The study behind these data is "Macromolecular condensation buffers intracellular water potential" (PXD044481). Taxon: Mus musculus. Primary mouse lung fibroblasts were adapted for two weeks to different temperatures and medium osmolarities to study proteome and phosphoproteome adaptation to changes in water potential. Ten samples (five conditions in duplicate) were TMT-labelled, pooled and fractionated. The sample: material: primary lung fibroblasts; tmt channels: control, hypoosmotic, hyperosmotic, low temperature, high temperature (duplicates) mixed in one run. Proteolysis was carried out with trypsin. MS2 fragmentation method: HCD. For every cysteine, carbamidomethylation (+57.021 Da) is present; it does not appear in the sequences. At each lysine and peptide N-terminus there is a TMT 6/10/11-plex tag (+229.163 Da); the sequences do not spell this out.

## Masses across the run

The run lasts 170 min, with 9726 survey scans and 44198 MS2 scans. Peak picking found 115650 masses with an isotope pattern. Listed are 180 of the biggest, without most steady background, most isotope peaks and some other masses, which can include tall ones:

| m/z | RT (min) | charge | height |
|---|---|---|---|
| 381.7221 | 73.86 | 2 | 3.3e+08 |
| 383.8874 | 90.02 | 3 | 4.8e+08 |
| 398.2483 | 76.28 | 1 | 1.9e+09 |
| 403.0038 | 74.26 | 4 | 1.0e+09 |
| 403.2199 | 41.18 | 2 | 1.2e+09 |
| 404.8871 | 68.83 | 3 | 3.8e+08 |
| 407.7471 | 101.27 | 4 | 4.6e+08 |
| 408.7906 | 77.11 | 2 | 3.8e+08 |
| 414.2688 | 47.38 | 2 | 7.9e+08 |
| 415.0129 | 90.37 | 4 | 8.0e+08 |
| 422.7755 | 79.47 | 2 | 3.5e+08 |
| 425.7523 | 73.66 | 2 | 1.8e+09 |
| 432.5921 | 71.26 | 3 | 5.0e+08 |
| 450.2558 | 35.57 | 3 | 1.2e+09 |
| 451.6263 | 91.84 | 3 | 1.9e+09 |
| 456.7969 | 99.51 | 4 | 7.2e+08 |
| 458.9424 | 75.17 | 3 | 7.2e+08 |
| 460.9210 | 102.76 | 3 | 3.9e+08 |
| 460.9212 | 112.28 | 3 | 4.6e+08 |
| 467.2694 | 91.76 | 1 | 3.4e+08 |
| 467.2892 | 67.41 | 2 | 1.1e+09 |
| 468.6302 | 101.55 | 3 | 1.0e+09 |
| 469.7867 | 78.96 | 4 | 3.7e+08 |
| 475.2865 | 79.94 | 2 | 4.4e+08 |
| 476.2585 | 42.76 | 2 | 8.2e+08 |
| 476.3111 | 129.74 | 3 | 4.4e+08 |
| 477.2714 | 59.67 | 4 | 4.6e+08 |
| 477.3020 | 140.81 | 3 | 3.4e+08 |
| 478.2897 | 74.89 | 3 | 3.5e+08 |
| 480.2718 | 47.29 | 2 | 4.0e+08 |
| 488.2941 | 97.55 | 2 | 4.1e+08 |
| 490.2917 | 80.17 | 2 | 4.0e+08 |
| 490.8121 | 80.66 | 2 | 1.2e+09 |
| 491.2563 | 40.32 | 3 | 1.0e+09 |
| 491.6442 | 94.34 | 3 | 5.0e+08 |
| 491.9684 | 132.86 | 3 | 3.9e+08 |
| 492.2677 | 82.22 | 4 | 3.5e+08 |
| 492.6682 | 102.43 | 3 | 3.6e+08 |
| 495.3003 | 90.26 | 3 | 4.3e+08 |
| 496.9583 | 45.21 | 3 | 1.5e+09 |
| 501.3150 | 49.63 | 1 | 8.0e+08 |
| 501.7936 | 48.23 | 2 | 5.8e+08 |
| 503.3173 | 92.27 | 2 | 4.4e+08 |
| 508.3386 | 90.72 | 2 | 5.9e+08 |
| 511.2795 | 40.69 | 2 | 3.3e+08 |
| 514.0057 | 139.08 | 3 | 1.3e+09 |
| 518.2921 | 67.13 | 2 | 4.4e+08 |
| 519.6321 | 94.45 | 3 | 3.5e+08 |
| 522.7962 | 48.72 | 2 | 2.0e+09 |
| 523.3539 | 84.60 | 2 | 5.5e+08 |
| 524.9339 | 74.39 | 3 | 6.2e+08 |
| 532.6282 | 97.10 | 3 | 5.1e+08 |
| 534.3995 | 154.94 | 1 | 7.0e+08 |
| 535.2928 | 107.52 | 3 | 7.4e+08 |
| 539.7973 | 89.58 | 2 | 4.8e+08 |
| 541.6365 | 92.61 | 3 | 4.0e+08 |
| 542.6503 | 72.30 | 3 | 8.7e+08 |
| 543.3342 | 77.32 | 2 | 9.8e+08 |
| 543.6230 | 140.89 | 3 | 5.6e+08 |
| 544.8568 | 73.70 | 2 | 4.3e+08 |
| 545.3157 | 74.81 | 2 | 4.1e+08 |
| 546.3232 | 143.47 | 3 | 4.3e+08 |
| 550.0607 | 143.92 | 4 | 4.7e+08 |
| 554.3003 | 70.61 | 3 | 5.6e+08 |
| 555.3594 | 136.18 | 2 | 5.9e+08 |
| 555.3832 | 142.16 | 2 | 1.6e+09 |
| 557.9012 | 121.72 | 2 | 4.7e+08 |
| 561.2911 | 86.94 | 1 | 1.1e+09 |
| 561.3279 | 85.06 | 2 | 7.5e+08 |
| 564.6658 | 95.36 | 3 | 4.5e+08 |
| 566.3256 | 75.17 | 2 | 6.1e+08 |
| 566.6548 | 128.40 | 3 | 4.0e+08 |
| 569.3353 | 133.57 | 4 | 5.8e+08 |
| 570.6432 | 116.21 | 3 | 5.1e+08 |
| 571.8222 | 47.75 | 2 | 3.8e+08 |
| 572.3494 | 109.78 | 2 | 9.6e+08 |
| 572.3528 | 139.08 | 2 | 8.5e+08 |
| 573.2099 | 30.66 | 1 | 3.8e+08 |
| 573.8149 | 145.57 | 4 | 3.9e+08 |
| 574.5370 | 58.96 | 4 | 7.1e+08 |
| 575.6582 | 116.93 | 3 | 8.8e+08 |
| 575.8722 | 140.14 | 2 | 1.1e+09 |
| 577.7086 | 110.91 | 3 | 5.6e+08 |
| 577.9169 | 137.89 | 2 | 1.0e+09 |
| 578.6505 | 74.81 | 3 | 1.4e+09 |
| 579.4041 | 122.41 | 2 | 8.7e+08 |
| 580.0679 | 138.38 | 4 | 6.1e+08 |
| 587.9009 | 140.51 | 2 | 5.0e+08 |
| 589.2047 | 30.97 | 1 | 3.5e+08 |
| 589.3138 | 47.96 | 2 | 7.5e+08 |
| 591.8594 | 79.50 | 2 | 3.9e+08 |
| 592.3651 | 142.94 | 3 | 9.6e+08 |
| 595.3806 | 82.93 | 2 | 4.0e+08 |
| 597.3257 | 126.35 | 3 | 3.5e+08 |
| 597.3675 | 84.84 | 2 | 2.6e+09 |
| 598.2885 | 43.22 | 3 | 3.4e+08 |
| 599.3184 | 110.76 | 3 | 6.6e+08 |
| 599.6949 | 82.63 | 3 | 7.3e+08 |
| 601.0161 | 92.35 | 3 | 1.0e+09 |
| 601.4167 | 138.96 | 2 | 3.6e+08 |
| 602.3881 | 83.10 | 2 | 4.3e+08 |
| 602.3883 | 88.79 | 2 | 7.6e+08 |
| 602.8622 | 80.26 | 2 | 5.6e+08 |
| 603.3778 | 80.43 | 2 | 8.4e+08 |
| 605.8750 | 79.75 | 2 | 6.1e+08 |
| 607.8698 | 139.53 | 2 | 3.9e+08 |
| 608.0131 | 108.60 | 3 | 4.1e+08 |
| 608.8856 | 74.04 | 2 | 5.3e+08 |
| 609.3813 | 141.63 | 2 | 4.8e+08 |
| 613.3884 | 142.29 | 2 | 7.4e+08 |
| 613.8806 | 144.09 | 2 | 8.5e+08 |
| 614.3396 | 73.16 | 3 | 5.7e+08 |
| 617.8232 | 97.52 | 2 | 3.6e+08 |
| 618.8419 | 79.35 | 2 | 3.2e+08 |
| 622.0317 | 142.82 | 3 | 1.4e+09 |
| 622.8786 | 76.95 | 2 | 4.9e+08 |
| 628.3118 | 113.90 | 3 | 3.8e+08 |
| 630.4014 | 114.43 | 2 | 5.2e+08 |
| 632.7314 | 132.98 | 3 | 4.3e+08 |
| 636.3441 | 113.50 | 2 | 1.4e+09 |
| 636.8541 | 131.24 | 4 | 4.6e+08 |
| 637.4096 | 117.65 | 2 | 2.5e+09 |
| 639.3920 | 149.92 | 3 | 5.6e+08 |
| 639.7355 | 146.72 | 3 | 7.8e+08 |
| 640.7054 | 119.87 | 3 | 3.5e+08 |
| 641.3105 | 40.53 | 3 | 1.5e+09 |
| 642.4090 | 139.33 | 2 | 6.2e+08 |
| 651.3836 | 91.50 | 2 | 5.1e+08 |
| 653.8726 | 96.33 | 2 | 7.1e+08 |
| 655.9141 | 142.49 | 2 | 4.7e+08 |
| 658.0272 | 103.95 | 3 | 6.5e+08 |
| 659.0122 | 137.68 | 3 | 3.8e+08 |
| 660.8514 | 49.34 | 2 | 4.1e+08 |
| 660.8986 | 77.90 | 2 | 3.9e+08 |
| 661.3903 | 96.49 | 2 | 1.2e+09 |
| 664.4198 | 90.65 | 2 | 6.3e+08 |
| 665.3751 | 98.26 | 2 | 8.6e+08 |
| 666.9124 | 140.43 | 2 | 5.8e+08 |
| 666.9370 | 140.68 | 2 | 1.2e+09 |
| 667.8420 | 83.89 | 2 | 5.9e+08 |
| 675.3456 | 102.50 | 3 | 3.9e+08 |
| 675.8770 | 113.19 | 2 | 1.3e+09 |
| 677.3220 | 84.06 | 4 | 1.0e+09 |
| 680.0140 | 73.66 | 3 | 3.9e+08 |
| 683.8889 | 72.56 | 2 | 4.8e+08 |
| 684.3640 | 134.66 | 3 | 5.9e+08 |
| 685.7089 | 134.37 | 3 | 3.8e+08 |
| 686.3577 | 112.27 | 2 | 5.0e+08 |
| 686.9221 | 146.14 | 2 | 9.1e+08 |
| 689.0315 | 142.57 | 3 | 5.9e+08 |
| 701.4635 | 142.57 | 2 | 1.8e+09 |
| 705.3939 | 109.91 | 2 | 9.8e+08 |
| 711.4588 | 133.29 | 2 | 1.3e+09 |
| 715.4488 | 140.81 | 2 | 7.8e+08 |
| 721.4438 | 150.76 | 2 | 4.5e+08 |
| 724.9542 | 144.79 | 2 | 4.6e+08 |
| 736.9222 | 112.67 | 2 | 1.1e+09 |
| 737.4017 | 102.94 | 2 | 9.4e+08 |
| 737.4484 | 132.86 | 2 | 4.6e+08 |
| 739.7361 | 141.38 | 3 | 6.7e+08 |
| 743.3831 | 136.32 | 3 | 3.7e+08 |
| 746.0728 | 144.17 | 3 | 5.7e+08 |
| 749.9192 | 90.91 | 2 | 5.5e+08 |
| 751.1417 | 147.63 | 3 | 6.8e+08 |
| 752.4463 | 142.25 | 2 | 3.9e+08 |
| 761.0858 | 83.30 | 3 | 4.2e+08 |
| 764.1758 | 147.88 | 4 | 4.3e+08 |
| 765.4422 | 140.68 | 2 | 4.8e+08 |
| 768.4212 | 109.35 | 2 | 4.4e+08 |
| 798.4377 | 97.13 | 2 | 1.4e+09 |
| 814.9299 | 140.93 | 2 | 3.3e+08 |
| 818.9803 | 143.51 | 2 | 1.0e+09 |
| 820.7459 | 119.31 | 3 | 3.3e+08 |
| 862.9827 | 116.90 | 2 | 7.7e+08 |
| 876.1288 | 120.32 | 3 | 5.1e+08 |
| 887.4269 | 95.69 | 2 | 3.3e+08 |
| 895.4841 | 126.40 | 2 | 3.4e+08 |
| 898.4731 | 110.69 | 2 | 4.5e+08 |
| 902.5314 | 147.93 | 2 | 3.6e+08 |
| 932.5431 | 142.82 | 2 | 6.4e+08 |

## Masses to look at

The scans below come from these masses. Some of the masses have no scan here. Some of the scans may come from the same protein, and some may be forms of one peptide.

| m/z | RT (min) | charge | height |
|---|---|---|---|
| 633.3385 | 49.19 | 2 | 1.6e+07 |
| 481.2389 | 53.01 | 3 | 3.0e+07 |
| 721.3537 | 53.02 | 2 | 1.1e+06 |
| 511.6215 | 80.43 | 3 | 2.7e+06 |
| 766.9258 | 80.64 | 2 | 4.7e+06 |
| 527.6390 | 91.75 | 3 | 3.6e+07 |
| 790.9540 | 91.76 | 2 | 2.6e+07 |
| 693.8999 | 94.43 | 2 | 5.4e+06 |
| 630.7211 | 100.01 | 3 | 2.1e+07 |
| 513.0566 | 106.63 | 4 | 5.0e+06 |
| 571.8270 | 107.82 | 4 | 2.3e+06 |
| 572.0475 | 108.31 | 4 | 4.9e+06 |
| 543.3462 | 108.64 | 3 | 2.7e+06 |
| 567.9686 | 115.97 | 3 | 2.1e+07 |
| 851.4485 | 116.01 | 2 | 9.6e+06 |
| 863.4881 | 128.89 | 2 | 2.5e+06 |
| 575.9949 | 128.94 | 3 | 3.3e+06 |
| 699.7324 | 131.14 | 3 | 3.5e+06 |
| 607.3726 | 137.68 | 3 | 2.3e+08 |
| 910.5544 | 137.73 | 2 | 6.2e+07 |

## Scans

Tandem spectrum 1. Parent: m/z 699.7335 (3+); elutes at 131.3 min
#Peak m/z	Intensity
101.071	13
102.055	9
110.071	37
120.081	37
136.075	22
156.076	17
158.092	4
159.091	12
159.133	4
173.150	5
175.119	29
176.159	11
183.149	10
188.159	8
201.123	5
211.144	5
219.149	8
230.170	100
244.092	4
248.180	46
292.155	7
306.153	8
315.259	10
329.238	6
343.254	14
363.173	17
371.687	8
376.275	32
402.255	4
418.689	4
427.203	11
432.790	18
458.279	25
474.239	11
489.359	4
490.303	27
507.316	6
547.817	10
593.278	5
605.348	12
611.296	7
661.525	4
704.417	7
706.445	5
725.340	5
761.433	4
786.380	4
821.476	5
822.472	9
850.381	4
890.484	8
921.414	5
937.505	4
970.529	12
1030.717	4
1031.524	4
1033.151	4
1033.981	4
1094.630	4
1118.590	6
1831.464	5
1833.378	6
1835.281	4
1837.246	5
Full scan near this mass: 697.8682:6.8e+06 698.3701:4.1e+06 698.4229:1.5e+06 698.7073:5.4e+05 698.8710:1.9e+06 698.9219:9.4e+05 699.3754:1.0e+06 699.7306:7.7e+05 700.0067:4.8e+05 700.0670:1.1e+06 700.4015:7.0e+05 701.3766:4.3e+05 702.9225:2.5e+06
Call: IDFVGELN(deam)DKMK (0.99)
Protein: Puromycin-sensitive aminopeptidase (Npepps, Q11011)
Ion assignments: {"y1": 376.275, "y2": 507.316, "y3(2+)": 432.790, "y4(2+)": 490.303, "y5": 1094.630, "y5(2+)": 547.817, "b1": 343.254, "b2": 458.279, "b3": 605.348, "b4": 704.417, "b5": 761.433, "b6": 890.484, "b8": 1118.590, "a1": 315.259, "imm(E)": 102.055, "imm(F)": 120.081, "intact tag": 230.170}

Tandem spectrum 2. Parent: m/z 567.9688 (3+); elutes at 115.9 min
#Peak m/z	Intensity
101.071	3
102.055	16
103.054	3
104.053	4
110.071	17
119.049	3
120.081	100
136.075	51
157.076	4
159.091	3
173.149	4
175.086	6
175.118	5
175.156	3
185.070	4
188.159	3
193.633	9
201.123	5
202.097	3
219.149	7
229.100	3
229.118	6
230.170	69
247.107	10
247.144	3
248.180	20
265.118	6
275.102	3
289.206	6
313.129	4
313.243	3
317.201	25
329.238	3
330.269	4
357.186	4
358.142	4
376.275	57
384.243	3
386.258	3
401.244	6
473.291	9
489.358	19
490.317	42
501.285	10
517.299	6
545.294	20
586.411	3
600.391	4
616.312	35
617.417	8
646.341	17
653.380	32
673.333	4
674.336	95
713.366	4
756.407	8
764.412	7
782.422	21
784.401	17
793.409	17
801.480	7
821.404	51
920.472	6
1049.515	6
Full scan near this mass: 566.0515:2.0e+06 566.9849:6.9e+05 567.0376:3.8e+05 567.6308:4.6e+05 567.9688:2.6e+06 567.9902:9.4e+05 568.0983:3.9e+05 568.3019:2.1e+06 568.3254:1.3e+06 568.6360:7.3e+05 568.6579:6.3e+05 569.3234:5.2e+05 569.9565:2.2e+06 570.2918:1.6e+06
Call: SPMEFVEYNK (0.99)
Protein: 1-phosphatidylinositol 4,5-bisphosphate phosphodiesterase beta-3 (Plcb3, P51432)
Ion assignments: {"y1": 376.275, "y2": 490.317, "y3": 653.380, "y4": 782.422, "b1": 317.201, "b3": 545.294, "b4": 674.336, "b5": 821.404, "b6": 920.472, "b7": 1049.515, "y2-NH3": 473.291, "y4-H2O": 764.412, "a1": 289.206, "a2": 386.258, "a3": 517.299, "a4": 646.341, "a5": 793.409, "int(VE-CO)": 201.123, "int(FV-CO)": 219.149, "int(PM)": 229.100, "int(VE)": 229.118, "int(FV)": 247.144, "int(PME)": 358.142, "imm(E)": 102.055, "imm(M)": 104.053, "imm(F)": 120.081, "imm(Y)": 136.075, "intact tag": 230.170}

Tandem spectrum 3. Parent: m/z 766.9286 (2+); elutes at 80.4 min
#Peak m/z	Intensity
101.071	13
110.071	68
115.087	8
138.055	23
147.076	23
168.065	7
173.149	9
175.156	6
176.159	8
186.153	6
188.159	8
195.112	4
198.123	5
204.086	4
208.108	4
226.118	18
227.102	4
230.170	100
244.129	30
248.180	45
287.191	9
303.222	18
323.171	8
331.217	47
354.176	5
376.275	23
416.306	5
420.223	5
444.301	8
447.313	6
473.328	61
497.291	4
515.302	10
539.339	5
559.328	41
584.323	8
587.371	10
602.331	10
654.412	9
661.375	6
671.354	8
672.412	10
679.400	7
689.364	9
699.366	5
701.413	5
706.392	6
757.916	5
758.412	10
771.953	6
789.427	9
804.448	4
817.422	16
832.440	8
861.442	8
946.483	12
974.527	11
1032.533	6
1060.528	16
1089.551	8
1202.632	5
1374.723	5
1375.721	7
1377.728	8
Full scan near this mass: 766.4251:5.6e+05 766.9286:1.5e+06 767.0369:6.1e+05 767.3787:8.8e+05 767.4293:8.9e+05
Call: TIDLCNNPK (0.99)
Protein: UDP-glucose:glycoprotein glucosyltransferase 1 (Uggt2, E9Q4X2)
Ion assignments: {"y1": 376.275, "y2": 473.328, "y3": 587.371, "y4": 701.413, "y5": 861.442, "y6": 974.527, "y7": 1089.551, "y8": 1202.632, "b1": 331.217, "b2": 444.301, "b3": 559.328, "b4": 672.412, "b5": 832.440, "b6": 946.483, "b7": 1060.528, "a1": 303.222, "a2": 416.306, "a5": 804.448, "a7": 1032.533, "p-H2O(2+)": 757.916, "p-NH3(2+)": 758.412, "intact tag": 230.170}

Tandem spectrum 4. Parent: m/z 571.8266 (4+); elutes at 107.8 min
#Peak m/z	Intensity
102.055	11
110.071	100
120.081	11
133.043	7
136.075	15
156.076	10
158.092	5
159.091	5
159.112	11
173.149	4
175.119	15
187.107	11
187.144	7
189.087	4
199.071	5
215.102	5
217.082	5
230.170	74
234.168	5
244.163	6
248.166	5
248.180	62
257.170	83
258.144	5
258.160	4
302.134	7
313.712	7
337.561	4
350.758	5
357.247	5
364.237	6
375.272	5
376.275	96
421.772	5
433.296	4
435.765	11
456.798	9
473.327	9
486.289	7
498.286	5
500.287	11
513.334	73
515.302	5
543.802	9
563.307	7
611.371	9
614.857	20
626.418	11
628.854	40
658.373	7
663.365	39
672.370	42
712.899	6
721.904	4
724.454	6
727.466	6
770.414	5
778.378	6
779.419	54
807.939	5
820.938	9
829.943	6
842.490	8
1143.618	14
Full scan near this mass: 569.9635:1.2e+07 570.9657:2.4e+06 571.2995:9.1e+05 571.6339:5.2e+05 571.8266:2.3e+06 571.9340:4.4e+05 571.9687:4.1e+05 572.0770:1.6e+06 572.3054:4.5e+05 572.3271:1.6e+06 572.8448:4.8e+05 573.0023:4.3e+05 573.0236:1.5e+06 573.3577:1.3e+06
Call: RELLEESGLSVDTLHK (0.99)
Protein: Oxidized purine nucleoside triphosphate hydrolase (Nudt1, P53368)
Ion assignments: {"y1": 376.275, "y2": 513.334, "y2(2+)": 257.170, "y3": 626.418, "y3(2+)": 313.712, "y4": 727.466, "y4(2+)": 364.237, "y5": 842.490, "b2(2+)": 258.160, "b5(2+)": 435.765, "b6(2+)": 500.287, "b7(2+)": 543.802, "b8": 1143.618, "b9(2+)": 628.854, "b10(2+)": 672.370, "b11(2+)": 721.904, "b12(2+)": 779.419, "b13(2+)": 829.943, "b2-NH3": 498.286, "b3-NH3": 611.371, "b4-NH3": 724.454, "b8-H2O(2+)": 563.307, "b10-H2O(2+)": 663.365, "b11-H2O(2+)": 712.899, "b12-H2O(2+)": 770.414, "b13-H2O(2+)": 820.938, "int(SV-CO)": 159.112, "int(SV)": 187.107, "int(ES-CO)": 189.087, "int(ES-H2O)": 199.071, "int(VD)": 215.102, "int(ES)": 217.082, "int(SGL)": 258.144, "int(SVD)": 302.134, "imm(E)": 102.055, "imm(H)": 110.071, "intact tag": 230.170}

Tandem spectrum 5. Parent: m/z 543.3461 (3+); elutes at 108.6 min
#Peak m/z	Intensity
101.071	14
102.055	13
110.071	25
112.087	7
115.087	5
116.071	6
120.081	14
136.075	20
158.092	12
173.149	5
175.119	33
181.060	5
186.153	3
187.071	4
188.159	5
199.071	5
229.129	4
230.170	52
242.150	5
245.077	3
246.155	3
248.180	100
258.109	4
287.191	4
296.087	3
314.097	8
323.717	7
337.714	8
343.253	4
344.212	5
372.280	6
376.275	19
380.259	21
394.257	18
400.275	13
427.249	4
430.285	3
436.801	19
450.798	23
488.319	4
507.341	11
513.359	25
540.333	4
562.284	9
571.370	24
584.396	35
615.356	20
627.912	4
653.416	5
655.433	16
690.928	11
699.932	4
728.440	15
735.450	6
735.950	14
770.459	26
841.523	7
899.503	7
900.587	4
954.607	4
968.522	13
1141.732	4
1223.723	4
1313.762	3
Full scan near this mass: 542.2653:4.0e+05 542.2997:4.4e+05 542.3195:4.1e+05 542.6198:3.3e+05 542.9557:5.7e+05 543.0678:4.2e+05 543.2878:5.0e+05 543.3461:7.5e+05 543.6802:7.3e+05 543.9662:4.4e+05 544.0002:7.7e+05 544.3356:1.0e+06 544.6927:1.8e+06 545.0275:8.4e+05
Call: LEKALQQLAR (0.75); or AKEILQQALR (0.05)
Another sequence also explains some of the peaks.
Ion assignments for the first candidate: {"y1": 175.119, "y2": 246.155, "y5": 615.356, "y6": 728.440, "b1": 343.253, "b4": 900.587, "b4(2+)": 450.798, "b5(2+)": 507.341, "b6": 1141.732, "b6(2+)": 571.370, "y1-NH3": 158.092, "y2-NH3": 229.129, "imm(Q)": 101.071, "imm(E)": 102.055, "imm(R-NH3)": 112.087, "intact tag": 230.170}

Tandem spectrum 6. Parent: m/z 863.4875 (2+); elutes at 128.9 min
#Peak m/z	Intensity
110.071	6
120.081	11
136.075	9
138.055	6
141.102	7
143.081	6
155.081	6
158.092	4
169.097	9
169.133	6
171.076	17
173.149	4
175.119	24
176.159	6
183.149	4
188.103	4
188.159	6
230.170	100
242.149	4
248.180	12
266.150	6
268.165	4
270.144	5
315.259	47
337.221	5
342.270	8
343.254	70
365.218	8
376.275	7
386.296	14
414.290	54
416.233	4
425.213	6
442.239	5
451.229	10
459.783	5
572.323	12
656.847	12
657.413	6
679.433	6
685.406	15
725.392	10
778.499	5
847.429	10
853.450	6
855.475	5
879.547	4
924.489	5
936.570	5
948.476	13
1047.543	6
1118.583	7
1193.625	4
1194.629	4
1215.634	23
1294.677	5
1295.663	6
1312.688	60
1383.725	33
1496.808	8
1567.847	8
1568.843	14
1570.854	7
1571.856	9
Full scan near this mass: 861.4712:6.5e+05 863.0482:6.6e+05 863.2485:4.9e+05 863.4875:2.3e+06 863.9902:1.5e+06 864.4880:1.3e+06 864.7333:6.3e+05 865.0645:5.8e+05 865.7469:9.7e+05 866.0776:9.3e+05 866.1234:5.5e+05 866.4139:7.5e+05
Call: IAPPAVTGPLEFER (0.99)
Protein: Microsomal glutathione S-transferase 2 (Mgst2, A2RST1)
Ion assignments: {"y1": 175.119, "y3": 451.229, "y7": 847.429, "y8": 948.476, "y9": 1047.543, "y10": 1118.583, "y11": 1215.634, "y12": 1312.688, "y12(2+)": 656.847, "y13": 1383.725, "b1": 343.254, "b2": 414.290, "b5": 679.433, "b6": 778.499, "b7": 879.547, "b8": 936.570, "y1-NH3": 158.092, "y12-H2O": 1294.677, "y12-NH3": 1295.663, "a1": 315.259, "a2": 386.296, "int(AP-CO)": 141.102, "int(GP)": 155.081, "int(AP)": 169.097, "int(APP)": 266.150, "int(PAV)": 268.165, "int(PPAV)": 365.218, "imm(F)": 120.081, "intact tag": 230.170}

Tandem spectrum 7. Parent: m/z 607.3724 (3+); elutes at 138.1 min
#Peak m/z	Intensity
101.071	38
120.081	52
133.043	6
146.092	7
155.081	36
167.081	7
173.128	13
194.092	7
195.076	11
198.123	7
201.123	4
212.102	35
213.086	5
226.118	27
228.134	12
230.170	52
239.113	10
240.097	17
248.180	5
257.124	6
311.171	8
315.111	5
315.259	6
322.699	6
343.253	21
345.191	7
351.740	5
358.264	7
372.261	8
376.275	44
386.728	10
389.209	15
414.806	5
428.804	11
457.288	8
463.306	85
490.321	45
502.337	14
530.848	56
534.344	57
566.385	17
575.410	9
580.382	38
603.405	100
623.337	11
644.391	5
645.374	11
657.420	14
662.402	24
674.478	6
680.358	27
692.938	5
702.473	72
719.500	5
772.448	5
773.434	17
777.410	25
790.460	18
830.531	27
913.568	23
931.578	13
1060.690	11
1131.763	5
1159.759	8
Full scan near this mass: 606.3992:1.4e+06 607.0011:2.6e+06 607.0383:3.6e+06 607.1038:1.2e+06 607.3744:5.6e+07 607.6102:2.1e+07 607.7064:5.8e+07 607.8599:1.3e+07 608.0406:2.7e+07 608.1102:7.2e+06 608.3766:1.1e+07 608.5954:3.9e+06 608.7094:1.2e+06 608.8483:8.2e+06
Call: LFLVQTVQQASK (0.99)
Protein: Latexin (Lxn, P70202)
Ion assignments: {"y1": 376.275, "y2": 463.306, "y3": 534.344, "y4": 662.402, "y5": 790.460, "b1": 343.253, "b2": 490.321, "b3": 603.405, "b4": 702.473, "b5": 830.531, "b6": 931.578, "y1-H2O": 358.264, "y4-H2O": 644.391, "y4-NH3": 645.374, "y4-H2O(2+)": 322.699, "y5-H2O": 772.448, "y5-NH3": 773.434, "y5-H2O(2+)": 386.728, "b6-H2O": 913.568, "a1": 315.259, "a3": 575.410, "a4": 674.478, "int(TV-CO)": 173.128, "int(TV)": 201.123, "int(VQ)": 228.134, "int(QQ)": 257.124, "imm(Q)": 101.071, "imm(F)": 120.081, "intact tag": 230.170}

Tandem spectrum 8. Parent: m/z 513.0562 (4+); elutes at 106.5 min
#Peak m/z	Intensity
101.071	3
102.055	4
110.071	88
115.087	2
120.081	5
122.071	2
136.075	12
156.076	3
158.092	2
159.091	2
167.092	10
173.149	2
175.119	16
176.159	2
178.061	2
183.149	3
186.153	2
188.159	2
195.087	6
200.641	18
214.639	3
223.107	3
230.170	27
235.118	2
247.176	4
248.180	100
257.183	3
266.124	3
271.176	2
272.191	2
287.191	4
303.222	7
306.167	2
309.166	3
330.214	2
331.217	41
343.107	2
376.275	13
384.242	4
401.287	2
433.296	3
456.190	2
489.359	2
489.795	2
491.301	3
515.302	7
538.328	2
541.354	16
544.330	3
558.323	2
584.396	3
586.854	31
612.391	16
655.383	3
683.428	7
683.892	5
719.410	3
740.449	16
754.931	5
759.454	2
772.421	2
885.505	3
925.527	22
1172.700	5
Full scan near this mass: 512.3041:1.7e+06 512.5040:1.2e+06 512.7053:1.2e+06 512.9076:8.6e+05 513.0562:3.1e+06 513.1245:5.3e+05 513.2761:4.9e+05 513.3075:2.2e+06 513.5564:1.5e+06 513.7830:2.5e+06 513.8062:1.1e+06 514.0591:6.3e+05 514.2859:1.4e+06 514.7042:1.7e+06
Call: unknown

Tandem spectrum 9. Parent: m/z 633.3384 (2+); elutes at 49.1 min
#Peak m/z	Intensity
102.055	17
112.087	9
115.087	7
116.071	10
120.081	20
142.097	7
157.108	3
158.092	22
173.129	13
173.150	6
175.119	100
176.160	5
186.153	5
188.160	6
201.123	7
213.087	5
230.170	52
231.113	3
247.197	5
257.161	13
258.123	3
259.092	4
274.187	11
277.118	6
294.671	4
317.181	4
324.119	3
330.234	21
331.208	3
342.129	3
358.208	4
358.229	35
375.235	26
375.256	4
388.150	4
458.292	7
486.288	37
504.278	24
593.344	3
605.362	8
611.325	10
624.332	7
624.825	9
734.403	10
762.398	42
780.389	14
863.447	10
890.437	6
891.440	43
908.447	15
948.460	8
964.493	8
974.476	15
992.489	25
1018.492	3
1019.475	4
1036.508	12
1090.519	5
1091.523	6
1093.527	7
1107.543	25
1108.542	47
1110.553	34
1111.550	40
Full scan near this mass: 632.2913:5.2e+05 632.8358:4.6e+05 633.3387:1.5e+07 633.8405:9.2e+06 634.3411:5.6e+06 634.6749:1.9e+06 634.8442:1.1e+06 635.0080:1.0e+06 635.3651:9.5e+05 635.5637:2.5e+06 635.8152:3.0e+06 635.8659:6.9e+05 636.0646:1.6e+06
Call: QQFEETVR (0.99)
Protein: Golgin subfamily A member 7 (Golga7, Q91W53)
Ion assignments: {"y1": 175.119, "y2": 274.187, "y3": 375.235, "y4": 504.278, "y6": 780.389, "y7": 908.447, "b1": 358.229, "b2": 486.288, "b4": 762.398, "b5": 891.440, "b6": 992.489, "y1-H2O": 157.108, "y1-NH3": 158.092, "y2-NH3": 257.161, "y3-NH3": 358.208, "y7-H2O": 890.437, "b6-H2O": 974.476, "a1": 330.234, "a2": 458.292, "a3": 605.362, "a4": 734.403, "a5": 863.447, "a6": 964.493, "p-H2O(2+)": 624.332, "p-NH3(2+)": 624.825, "int(TV-CO)": 173.129, "int(TV)": 201.123, "int(EE)": 259.092, "int(FE)": 277.118, "imm(E)": 102.055, "imm(R-NH3)": 112.087, "imm(F)": 120.081, "intact tag": 230.170}

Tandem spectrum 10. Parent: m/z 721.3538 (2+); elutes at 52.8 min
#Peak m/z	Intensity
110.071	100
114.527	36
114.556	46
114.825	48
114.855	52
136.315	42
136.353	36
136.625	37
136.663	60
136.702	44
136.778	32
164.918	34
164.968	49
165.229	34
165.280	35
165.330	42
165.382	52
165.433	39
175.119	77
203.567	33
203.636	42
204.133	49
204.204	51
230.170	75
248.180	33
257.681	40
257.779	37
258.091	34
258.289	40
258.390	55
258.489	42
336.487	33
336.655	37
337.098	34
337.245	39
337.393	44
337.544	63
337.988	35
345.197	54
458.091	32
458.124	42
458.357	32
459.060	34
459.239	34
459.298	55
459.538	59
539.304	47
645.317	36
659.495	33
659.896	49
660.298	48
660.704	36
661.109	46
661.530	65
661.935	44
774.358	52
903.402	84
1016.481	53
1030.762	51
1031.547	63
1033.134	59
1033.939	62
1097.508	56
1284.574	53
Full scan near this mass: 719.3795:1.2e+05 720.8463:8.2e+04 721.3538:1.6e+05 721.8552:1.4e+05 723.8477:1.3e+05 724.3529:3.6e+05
Call: DNWEELHNR (0.99)
Protein: Puromycin-sensitive aminopeptidase (Npepps, Q11011)
Ion assignments: {"y1": 175.119, "y4": 539.304, "y8": 1097.508, "b1": 345.197, "b2": 459.239, "b3": 645.317, "b4": 774.358, "b5": 903.402, "b6": 1016.481, "imm(H)": 110.071, "intact tag": 230.170}

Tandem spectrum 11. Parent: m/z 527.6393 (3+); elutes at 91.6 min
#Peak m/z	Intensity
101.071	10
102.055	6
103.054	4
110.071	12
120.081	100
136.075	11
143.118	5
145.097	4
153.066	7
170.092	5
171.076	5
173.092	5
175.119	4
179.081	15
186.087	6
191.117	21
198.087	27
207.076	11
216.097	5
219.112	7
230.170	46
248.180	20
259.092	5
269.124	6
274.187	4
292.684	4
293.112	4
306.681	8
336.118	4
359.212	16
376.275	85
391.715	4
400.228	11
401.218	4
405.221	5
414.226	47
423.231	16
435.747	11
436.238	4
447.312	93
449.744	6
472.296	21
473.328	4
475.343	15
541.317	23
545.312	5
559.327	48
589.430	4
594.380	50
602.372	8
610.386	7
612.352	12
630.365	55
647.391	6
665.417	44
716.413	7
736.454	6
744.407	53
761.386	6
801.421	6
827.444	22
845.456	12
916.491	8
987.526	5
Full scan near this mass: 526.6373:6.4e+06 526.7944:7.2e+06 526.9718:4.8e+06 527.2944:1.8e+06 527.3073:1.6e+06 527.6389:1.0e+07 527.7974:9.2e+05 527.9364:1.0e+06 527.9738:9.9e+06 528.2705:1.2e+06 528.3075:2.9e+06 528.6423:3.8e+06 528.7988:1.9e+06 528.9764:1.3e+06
Call: ELSANTAAFAK (0.99)
Protein: Sorting nexin-2 (Snx2, Q9CWK8)
Ion assignments: {"y1": 376.275, "y2": 447.312, "y3": 594.380, "y4": 665.417, "y5": 736.454, "b1": 359.212, "b2": 472.296, "b3": 559.327, "b4": 630.365, "b5": 744.407, "b6": 845.456, "b7": 916.491, "b8": 987.526, "b3-H2O": 541.317, "b4-H2O": 612.352, "b6-H2O": 827.444, "a4": 602.372, "a5": 716.413, "int(TA-CO)": 145.097, "int(TA)": 173.092, "int(AN)": 186.087, "int(AF-CO)": 191.117, "int(NT-H2O)": 198.087, "int(NT)": 216.097, "int(AF)": 219.112, "imm(E)": 102.055, "imm(F)": 120.081, "intact tag": 230.170}

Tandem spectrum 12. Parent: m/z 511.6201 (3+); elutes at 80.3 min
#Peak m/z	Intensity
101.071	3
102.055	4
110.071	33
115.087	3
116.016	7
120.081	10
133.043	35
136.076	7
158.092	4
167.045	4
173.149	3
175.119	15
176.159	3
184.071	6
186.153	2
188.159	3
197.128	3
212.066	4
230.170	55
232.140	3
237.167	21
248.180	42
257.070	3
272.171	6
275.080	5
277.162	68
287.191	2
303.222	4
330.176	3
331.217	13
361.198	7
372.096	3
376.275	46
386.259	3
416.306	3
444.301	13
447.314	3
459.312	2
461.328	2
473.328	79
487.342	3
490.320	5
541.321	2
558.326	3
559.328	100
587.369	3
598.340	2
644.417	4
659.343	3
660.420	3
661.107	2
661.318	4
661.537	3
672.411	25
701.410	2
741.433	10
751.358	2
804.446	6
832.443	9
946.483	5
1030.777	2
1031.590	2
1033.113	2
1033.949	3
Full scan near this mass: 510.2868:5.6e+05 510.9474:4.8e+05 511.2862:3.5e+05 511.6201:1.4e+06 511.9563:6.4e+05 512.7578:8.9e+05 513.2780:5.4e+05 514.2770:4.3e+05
Same neutral mass as scan 3, in a different charge state and at about the same time. Shared peaks include scan 3's b3, b4, b5, b6, y1, y2, y3 and y4.
Call: TIDLCNNPK (0.99)
Protein: UDP-glucose:glycoprotein glucosyltransferase 1 (Uggt2, E9Q4X2)
Ion assignments: {"y1": 376.275, "y2": 473.328, "y2(2+)": 237.167, "y3": 587.369, "y4": 701.410, "b1": 331.217, "b2": 444.301, "b3": 559.328, "b4": 672.411, "b5": 832.443, "b6": 946.483, "b3-H2O": 541.321, "a1": 303.222, "a2": 416.306, "a4": 644.417, "a5": 804.446, "int(CN)": 275.080, "imm(C(cam))": 133.043, "intact tag": 230.170}

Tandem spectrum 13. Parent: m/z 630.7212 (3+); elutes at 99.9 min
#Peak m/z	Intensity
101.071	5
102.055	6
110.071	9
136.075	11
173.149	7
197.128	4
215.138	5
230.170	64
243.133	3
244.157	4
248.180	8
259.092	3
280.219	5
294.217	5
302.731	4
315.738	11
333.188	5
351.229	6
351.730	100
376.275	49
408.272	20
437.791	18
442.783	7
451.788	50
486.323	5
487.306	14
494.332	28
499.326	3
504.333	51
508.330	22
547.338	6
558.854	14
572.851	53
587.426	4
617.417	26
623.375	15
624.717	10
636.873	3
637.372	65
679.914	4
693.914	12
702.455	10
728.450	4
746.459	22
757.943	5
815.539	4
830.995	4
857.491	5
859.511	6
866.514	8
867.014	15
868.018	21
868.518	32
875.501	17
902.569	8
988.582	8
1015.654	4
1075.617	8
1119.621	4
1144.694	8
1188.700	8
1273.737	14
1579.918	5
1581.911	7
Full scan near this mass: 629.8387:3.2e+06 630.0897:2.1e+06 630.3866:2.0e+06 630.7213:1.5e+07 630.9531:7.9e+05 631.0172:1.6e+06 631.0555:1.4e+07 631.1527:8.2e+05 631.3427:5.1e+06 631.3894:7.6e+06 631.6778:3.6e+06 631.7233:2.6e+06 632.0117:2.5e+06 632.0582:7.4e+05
Call: KDLSLEEIQK (0.99)
Protein: Stathmin (Stmn1, P54227) (or a close relative)
Ion assignments: {"y1": 376.275, "y2": 504.333, "y3": 617.417, "y4": 746.459, "y5": 875.501, "y6": 988.582, "y7": 1075.617, "y8": 1188.700, "b1": 587.426, "b1(2+)": 294.217, "b2": 702.455, "b2(2+)": 351.730, "b3": 815.539, "b3(2+)": 408.272, "b4": 902.569, "b4(2+)": 451.788, "b5": 1015.654, "b5(2+)": 508.330, "b6": 1144.694, "b6(2+)": 572.851, "b7": 1273.737, "b7(2+)": 637.372, "b8(2+)": 693.914, "b9(2+)": 757.943, "y2-H2O": 486.323, "y2-NH3": 487.306, "y2-NH3(2+)": 244.157, "y4-H2O": 728.450, "y5-H2O": 857.491, "b4-H2O(2+)": 442.783, "b5-H2O(2+)": 499.326, "p-H2O(3+)": 624.717, "int(LE-CO)": 215.138, "int(LE)": 243.133, "int(EE)": 259.092, "imm(Q)": 101.071, "imm(E)": 102.055, "intact tag": 230.170}

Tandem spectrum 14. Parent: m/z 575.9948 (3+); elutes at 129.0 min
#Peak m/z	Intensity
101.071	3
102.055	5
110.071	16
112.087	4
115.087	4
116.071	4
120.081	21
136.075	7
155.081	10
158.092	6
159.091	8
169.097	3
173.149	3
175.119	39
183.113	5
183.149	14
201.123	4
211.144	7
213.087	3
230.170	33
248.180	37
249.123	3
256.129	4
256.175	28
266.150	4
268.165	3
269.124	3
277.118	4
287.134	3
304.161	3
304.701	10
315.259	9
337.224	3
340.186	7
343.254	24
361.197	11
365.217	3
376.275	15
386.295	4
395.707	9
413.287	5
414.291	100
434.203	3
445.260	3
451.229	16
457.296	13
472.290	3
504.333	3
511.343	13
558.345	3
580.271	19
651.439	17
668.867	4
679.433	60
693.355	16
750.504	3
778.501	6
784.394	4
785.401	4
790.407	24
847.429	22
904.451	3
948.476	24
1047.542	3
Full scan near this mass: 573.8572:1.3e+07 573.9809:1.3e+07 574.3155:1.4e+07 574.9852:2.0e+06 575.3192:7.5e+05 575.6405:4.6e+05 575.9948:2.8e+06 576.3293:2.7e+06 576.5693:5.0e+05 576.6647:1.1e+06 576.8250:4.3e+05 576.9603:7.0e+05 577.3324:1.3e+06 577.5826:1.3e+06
Same neutral mass as scan 6, in a different charge state and at about the same time. Recurring here: that scan's b2, b5, b6, y1, y3, y7, y8 and y9.
Call: IAPPAVTGPLEFER (0.99)
Protein: Microsomal glutathione S-transferase 2 (Mgst2, A2RST1)
Ion assignments: {"y1": 175.119, "y2": 304.161, "y3": 451.229, "y4": 580.271, "y5": 693.355, "y6": 790.407, "y6(2+)": 395.707, "y7": 847.429, "y8": 948.476, "y9": 1047.542, "b1": 343.254, "b2": 414.291, "b3": 511.343, "b5": 679.433, "b6": 778.501, "y1-NH3": 158.092, "y2-NH3": 287.134, "y3-NH3": 434.203, "a1": 315.259, "a2": 386.295, "a5": 651.439, "a6": 750.504, "int(GP)": 155.081, "int(AP)": 169.097, "int(VT-H2O)": 183.113, "int(PL-CO)": 183.149, "int(VT)": 201.123, "int(PL)": 211.144, "int(EF-CO)": 249.123, "int(TGP)": 256.129, "int(APP)": 266.150, "int(PAV)": 268.165, "int(EF)": 277.118, "int(PLE)": 340.186, "int(PPAV)": 365.217, "imm(E)": 102.055, "imm(R-NH3)": 112.087, "imm(F)": 120.081, "intact tag": 230.170}

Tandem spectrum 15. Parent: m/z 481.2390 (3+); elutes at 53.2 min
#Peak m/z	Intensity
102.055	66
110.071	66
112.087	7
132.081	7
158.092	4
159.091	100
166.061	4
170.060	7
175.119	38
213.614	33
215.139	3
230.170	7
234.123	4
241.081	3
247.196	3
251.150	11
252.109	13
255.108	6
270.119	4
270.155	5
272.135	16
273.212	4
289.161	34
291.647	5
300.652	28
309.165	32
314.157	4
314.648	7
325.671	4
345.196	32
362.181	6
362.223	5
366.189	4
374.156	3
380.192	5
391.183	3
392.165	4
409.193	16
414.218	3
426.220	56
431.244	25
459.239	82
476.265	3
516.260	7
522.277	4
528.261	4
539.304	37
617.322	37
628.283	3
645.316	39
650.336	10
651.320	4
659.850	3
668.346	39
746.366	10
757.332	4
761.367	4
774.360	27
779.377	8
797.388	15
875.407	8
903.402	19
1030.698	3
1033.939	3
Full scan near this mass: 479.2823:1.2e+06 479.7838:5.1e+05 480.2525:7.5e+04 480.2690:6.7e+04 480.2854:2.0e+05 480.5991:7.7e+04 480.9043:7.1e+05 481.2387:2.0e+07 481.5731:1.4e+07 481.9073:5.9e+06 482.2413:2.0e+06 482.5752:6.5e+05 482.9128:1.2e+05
Same neutral mass as scan 10, in a different charge state and at about the same time. Shared peaks include scan 10's b1, b2, b3, b4, b5, y1 and y4.
Call: DNWEELHNR (0.99)
Protein: Puromycin-sensitive aminopeptidase (Npepps, Q11011)
Ion assignments: {"y1": 175.119, "y2": 289.161, "y3": 426.220, "y3(2+)": 213.614, "y4": 539.304, "y4(2+)": 270.155, "y5": 668.346, "y6": 797.388, "b1": 345.196, "b2": 459.239, "b3": 645.316, "b4": 774.360, "b5": 903.402, "y1-NH3": 158.092, "y2-NH3": 272.135, "y3-NH3": 409.193, "y4-NH3": 522.277, "y5-H2O": 650.336, "y5-NH3": 651.320, "y5-H2O(2+)": 325.671, "y6-H2O": 779.377, "b4-NH3": 757.332, "a2": 431.244, "a3": 617.322, "a4": 746.366, "a5": 875.407, "int(LH)": 251.150, "int(HN)": 252.109, "int(ELH-H2O)": 362.181, "int(ELH)": 380.192, "imm(E)": 102.055, "imm(H)": 110.071, "imm(R-NH3)": 112.087, "imm(W)": 159.091, "intact tag": 230.170}

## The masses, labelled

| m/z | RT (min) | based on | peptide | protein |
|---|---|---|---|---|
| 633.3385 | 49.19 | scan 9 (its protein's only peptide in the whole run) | QQFEETVR | Golga7 (rests on one peptide) |
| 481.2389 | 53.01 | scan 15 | DNWEELHNR | Npepps |
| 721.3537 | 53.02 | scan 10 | DNWEELHNR | Npepps |
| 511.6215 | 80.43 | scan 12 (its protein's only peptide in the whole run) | TIDLCNNPK | Uggt2 (rests on one peptide) |
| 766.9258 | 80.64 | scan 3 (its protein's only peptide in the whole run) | TIDLCNNPK | Uggt2 (rests on one peptide) |
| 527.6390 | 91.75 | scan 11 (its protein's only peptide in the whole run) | ELSANTAAFAK | Snx2 (rests on one peptide) |
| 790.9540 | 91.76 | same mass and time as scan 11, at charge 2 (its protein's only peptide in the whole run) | ELSANTAAFAK | Snx2 (rests on one peptide) |
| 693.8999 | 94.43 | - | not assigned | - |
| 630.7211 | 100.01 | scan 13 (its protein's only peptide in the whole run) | KDLSLEEIQK | Stmn1 (or a close relative) (rests on one peptide) |
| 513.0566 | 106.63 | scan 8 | not assigned | - |
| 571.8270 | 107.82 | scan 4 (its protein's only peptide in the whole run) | RELLEESGLSVDTLHK | Nudt1 (rests on one peptide) |
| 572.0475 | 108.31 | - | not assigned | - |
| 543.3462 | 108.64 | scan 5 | LEKALQQLAR (uncertain) | - |
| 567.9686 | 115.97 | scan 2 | SPMEFVEYNK | Plcb3 |
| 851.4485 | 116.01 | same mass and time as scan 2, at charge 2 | SPMEFVEYNK | Plcb3 |
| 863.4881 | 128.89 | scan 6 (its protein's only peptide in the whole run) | IAPPAVTGPLEFER | Mgst2 (rests on one peptide) |
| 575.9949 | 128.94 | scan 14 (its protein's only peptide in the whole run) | IAPPAVTGPLEFER | Mgst2 (rests on one peptide) |
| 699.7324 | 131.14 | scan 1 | IDFVGELN(deam)DKMK | Npepps |
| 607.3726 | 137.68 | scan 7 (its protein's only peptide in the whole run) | LFLVQTVQQASK | Lxn (rests on one peptide) |
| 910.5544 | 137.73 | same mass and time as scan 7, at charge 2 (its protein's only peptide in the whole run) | LFLVQTVQQASK | Lxn (rests on one peptide) |

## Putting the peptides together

- Scans 1, 10 and 15: 2 peptides of Puromycin-sensitive aminopeptidase (Npepps, Q11011). These scans cover residues 147-158 and 834-842 of its 920 residues.